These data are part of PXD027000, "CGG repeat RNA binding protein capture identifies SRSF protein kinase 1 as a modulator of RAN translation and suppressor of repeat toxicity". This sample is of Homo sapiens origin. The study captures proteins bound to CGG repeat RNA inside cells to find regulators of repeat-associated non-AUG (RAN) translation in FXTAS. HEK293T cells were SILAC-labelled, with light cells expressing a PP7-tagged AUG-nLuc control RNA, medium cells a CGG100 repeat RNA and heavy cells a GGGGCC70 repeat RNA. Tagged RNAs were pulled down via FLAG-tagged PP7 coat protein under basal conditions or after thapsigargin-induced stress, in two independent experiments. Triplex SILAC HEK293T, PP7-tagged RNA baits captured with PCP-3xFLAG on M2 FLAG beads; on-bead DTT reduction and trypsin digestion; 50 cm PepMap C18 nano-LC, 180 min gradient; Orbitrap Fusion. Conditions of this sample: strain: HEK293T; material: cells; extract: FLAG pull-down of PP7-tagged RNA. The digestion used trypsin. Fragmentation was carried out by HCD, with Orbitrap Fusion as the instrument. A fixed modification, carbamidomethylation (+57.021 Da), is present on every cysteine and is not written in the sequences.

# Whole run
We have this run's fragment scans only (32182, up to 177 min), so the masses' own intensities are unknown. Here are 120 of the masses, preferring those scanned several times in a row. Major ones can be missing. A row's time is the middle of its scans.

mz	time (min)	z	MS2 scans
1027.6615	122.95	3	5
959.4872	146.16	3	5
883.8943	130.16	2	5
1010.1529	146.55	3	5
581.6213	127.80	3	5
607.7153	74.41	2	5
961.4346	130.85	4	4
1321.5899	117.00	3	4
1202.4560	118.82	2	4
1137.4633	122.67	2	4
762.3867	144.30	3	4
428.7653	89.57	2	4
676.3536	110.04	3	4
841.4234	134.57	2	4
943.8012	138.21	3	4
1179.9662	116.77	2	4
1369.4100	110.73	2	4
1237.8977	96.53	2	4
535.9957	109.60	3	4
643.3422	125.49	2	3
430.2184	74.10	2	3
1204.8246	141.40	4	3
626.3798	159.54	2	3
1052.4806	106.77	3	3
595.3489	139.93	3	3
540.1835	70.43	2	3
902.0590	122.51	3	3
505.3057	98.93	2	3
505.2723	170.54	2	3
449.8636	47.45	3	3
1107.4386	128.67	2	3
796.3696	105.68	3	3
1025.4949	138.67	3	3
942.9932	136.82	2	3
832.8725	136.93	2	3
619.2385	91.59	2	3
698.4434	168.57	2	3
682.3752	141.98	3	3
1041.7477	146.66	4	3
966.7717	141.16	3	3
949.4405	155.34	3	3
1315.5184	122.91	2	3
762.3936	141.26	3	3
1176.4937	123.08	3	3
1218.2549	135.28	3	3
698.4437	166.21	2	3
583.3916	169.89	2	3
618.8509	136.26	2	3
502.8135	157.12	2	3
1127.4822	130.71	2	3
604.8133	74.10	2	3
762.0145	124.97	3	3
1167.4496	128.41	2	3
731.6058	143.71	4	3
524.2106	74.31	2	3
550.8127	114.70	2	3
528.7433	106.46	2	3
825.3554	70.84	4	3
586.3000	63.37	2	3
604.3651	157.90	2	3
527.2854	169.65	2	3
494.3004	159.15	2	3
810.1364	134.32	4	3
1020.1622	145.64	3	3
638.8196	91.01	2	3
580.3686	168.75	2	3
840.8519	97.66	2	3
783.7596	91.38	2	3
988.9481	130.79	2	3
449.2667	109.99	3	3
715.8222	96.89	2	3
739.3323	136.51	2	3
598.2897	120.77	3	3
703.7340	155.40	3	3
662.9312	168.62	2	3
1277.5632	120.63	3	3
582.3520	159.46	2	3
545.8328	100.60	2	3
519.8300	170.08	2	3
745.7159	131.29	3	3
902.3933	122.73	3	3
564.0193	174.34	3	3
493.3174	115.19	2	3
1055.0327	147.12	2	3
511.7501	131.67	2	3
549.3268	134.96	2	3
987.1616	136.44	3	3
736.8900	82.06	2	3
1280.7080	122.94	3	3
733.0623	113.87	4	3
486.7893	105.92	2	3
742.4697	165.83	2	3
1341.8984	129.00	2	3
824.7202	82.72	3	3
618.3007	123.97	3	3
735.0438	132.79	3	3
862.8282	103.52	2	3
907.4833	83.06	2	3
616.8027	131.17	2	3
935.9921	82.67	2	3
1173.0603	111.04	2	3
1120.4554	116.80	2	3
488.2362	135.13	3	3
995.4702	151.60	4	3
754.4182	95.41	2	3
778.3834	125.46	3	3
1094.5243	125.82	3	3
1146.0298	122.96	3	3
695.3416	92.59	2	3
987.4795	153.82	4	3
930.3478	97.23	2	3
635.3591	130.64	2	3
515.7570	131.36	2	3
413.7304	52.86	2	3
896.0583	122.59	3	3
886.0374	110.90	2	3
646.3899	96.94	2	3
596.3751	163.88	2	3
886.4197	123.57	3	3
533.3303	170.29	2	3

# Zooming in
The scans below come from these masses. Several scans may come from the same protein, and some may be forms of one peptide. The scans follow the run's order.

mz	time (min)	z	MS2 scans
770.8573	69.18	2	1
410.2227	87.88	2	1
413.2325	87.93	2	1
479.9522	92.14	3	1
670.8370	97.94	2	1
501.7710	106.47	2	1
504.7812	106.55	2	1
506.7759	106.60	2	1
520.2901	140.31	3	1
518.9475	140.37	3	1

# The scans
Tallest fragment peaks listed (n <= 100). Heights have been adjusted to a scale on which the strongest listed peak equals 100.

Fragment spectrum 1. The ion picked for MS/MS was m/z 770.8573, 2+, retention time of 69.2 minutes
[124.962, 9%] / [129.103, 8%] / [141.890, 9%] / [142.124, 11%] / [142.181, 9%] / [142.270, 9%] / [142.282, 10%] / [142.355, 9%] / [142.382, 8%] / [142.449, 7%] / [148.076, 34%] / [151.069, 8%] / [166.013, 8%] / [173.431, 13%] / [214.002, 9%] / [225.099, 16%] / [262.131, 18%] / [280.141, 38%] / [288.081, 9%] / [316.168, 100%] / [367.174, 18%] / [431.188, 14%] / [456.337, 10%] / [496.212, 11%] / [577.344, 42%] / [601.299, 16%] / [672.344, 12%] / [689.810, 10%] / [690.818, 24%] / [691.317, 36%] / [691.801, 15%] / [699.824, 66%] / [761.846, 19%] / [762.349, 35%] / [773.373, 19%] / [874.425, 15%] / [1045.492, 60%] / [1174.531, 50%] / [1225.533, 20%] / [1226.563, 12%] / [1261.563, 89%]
Fragment annotation:
316.168,y2 +MR(+10.01)
431.188,y3 +D
601.299,y5 +GL
672.344,y6 +A
773.373,y7 +T
874.425,y8 +T
1045.492,y10 +GN
1174.531,y11 +E
1261.563,y12 +S
699.824,y13(2+) +H
280.141,b3 +AAH
367.174,b4 +S
496.212,b5 +E
1225.533,b13
690.818,y13-18(2+)
691.317,y13-17(2+)
262.131,b3-18
761.846,precursor-18(2+)
762.349,precursor-17(2+)
Candidate sequences: {"AAHSEGNTTAGLDMR(+10.01)": 0.99}
Source protein: T-complex protein 1 subunit beta (CCT2, P78371)

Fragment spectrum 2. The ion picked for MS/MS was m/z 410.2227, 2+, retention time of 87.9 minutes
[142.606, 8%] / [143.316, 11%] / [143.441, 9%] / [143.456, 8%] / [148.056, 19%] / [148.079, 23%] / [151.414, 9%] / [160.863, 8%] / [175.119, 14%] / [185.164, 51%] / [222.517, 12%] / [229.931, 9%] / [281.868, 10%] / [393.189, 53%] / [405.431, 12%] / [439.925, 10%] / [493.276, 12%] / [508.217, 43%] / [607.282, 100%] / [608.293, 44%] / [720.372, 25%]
Fragment annotation:
175.119,y1 +R
393.189,y3 +MS
508.217,y4 +D
607.282,y5 +V
720.372,y6 +L
185.164,a2
Candidate sequences: {"VLVDMSR": 0.99}
Source protein: T-complex protein 1 subunit beta (CCT2, P78371)

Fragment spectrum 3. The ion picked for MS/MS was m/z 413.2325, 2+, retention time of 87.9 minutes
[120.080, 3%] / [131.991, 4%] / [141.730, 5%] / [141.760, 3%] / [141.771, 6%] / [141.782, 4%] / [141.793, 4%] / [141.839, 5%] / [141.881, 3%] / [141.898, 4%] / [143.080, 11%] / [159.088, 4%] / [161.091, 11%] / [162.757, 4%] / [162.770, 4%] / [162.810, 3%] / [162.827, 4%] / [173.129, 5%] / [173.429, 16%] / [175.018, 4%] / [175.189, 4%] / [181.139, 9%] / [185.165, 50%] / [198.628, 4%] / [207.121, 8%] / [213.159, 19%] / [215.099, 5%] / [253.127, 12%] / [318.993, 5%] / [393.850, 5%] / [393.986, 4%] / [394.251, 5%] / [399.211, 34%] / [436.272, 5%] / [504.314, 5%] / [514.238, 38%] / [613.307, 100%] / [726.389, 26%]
Against scan 2, this peptide measures about 6.02 Da heavier. Shifted by that mass: scan 2's y1 to 181.139, y3 to 399.211, y4 to 514.238, y5 to 613.307, y6 to 726.389.
Fragment annotation:
181.139,y1 +R(+6.02)
399.211,y3 +MS
514.238,y4 +D
613.307,y5 +V
726.389,y6 +L
213.159,b2 +VL
185.165,a2
Candidate sequences: {"VLVDMSR(+6.02)": 0.99}
Source protein: T-complex protein 1 subunit beta (CCT2, P78371)

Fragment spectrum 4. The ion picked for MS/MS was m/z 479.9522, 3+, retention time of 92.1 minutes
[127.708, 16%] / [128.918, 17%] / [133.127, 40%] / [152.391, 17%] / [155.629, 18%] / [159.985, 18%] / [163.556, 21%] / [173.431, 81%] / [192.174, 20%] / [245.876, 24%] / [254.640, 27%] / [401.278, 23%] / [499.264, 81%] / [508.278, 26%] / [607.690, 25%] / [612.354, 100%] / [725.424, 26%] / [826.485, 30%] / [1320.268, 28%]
Fragment annotation:
499.264,y4
612.354,y5 +I
725.424,y6 +I
826.485,y7 +T
Candidate sequences: {"K(+8.01)IHPQTIIAGWR(+10.01)": 0.85, "none of these": 0.15}
Source protein: T-complex protein 1 subunit beta (CCT2, P78371)

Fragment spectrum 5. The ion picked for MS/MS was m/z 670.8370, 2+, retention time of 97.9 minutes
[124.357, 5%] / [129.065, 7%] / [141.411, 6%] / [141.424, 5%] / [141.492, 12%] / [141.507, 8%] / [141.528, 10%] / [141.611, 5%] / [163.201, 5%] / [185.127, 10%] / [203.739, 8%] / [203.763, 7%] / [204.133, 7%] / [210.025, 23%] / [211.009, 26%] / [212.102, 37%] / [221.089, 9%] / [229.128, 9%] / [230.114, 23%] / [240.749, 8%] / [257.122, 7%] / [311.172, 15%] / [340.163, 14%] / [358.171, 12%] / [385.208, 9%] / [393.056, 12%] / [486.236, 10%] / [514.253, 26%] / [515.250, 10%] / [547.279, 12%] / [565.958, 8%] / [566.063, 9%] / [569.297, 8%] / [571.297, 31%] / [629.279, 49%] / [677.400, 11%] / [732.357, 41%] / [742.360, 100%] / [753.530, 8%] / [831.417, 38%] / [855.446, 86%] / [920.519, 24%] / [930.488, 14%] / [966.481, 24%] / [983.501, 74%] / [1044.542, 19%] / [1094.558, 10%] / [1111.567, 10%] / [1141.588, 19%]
Fragment annotation:
185.127,y1 +R(+10.01)
385.208,y3 +AE
514.253,y4 +E
629.279,y5 +D
742.360,y6 +L
855.446,y7 +I
983.501,y8 +Q
1111.567,y9 +Q
129.065,b2 +GA
230.114,b3 +T
358.171,b4 +Q
486.236,b5 +Q
966.481,y8-17
547.279,y9-18(2+)
212.102,b3-18
340.163,b4-18
229.128,internal QQ-28
257.122,internal QQ
Candidate sequences: {"GATQQILDEAER(+10.01)": 0.99}
Source protein: T-complex protein 1 subunit beta (CCT2, P78371)

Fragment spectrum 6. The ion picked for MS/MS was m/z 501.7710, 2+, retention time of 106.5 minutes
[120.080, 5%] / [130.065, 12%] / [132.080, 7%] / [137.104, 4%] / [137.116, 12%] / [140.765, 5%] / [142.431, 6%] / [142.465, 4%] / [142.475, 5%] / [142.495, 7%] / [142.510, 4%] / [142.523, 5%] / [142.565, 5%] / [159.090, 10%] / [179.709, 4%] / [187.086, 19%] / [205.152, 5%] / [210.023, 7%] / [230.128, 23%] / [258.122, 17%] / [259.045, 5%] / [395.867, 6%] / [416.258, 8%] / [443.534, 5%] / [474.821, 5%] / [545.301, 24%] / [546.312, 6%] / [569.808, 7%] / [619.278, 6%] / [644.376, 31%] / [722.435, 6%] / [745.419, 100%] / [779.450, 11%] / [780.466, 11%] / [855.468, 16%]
Fragment annotation:
416.258,y3 +QLR
545.301,y4 +E
644.376,y5 +V
745.419,y6 +T
258.122,b2 +AW
230.128,a2
159.090,immonium W
Candidate sequences: {"AWTVEQLR": 0.95}
Source protein: Peptidyl-prolyl cis-trans isomerase FKBP3 (FKBP3, Q00688)

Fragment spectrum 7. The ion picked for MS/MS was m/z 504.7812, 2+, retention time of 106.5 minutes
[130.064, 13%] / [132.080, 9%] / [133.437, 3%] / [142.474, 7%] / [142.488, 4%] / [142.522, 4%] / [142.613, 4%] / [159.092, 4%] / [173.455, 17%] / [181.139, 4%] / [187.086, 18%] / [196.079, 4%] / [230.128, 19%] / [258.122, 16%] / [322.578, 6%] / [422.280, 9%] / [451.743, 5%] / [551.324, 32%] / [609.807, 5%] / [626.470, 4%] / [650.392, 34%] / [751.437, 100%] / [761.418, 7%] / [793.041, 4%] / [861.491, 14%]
Against scan 6, this peptide measures about 6.02 Da heavier. Shared peaks include that scan's b2. Shifted by that mass: scan 6's y3 to 422.280, y4 to 551.324, y5 to 650.392, y6 to 751.437.
Fragment annotation:
181.139,y1 +R(+6.02)
422.280,y3 +QL
551.324,y4 +E
650.392,y5 +V
751.437,y6 +T
258.122,b2 +AW
230.128,a2
159.092,immonium W
Candidate sequences: {"AWTVEQLR(+6.02)": 0.99}
Source protein: Peptidyl-prolyl cis-trans isomerase FKBP3 (FKBP3, Q00688)

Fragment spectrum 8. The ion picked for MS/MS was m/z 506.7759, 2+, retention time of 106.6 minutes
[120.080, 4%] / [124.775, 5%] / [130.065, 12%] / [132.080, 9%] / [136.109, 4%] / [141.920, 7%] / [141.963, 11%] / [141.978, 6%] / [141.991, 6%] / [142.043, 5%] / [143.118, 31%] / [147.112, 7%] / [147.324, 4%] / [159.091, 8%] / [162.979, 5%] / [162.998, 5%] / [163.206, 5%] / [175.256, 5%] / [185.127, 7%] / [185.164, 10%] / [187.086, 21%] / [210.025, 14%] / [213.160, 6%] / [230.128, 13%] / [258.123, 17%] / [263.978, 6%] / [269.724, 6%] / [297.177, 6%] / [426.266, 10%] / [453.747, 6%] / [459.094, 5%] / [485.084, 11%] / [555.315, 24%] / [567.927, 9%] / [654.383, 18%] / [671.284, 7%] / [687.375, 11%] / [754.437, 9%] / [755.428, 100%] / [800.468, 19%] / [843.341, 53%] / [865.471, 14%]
Relative to scan 6, this peptide measures about 10.01 Da heavier. Recurring here: scan 6's b2. Moved by the same mass: scan 6's y3 to 426.266, y4 to 555.315, y5 to 654.383, y6 to 755.428.
Fragment annotation:
185.127,y1 +R(+10.01)
426.266,y3 +QL
555.315,y4 +E
654.383,y5 +V
755.428,y6 +T
258.123,b2 +AW
230.128,a2
159.091,immonium W
Candidate sequences: {"AWTVEQLR(+10.01)": 0.99}
Source protein: Peptidyl-prolyl cis-trans isomerase FKBP3 (FKBP3, Q00688)

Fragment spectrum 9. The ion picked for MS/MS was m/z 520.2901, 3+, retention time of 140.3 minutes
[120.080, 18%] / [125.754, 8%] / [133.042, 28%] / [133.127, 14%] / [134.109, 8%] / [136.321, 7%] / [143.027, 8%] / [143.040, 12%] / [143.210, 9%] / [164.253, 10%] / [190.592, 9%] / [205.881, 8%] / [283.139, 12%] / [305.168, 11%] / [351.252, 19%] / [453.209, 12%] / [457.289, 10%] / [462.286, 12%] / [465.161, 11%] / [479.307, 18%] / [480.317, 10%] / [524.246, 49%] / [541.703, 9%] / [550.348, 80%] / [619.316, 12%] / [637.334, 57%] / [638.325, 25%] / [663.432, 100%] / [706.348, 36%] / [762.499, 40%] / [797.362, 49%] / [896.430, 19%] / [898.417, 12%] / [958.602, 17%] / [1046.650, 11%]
Fragment annotation:
351.252,y3 +TVK(+4.03)
479.307,y4 +Q
550.348,y5 +A
663.432,y6 +L
762.499,y7 +V
453.209,b4
524.246,b5 +A
637.334,b6 +L
797.362,b7 +C
896.430,b8 +V
133.127,y1-18
134.109,y1-17
462.286,y4-17
619.316,b6-18
133.042,immonium C(cam)
Candidate sequences: {"SLHDALCVLAQTVK(+4.03)": 0.99}
Source protein: T-complex protein 1 subunit beta (CCT2, P78371)

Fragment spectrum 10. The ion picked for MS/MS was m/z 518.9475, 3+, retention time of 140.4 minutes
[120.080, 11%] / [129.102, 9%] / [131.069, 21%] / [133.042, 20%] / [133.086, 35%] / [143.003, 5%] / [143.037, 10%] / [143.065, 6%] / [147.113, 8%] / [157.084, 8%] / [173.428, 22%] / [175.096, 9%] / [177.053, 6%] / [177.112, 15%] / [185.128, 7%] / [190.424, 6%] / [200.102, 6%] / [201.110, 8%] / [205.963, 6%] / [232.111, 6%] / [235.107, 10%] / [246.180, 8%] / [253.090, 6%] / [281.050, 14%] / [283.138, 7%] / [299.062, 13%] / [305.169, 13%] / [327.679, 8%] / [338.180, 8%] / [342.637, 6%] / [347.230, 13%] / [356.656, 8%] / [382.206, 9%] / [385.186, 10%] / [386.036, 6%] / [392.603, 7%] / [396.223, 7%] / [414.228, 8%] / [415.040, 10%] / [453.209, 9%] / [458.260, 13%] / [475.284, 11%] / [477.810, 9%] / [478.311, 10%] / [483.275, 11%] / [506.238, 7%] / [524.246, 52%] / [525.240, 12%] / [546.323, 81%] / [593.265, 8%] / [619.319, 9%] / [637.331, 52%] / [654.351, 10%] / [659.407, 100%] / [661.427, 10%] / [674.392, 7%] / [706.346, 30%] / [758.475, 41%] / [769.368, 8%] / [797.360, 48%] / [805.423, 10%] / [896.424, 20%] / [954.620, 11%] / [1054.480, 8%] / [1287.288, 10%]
Compared with scan 9, the neutral mass is about 4.03 Da lighter. Shared peaks include scan 9's b4, b5, b6, b7 and b8. Moved by the same mass: scan 9's y3 to 347.230, y4 to 475.284, y5 to 546.323, y6 to 659.407, y7 to 758.475.
Fragment annotation:
147.113,y1 +K
246.180,y2 +V
347.230,y3 +T
475.284,y4 +Q
546.323,y5 +A
659.407,y6 +L
758.475,y7 +V
338.180,b3 +SLH
453.209,b4 +D
524.246,b5 +A
637.331,b6 +L
797.360,b7 +C
896.424,b8 +V
129.102,y1-18
458.260,y4-17
506.238,b5-18
619.319,b6-18
769.368,a7
185.128,internal AL
200.102,internal AQ
133.042,immonium C(cam)
Candidate sequences: {"SLHDALCVLAQTVK": 0.99}
Source protein: T-complex protein 1 subunit beta (CCT2, P78371)

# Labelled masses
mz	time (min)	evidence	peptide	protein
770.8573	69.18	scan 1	AAHSEGNTTAGLDMR(+10.01)	CCT2
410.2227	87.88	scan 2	VLVDMSR	CCT2
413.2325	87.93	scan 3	VLVDMSR(+6.02)	CCT2
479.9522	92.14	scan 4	K(+8.01)IHPQTIIAGWR(+10.01)	CCT2
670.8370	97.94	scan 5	GATQQILDEAER(+10.01)	CCT2
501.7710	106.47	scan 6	AWTVEQLR	FKBP3
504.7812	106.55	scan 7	AWTVEQLR(+6.02)	FKBP3
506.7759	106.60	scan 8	AWTVEQLR(+10.01)	FKBP3
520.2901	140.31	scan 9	SLHDALCVLAQTVK(+4.03)	CCT2
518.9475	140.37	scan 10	SLHDALCVLAQTVK	CCT2

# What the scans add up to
- Scans 1, 2, 3, 4, 5, 9 and 10: 5 peptides of T-complex protein 1 subunit beta (CCT2, P78371). These scans cover residues 83-89, 120-131, 377-402 and 467-481 of its 535 residues.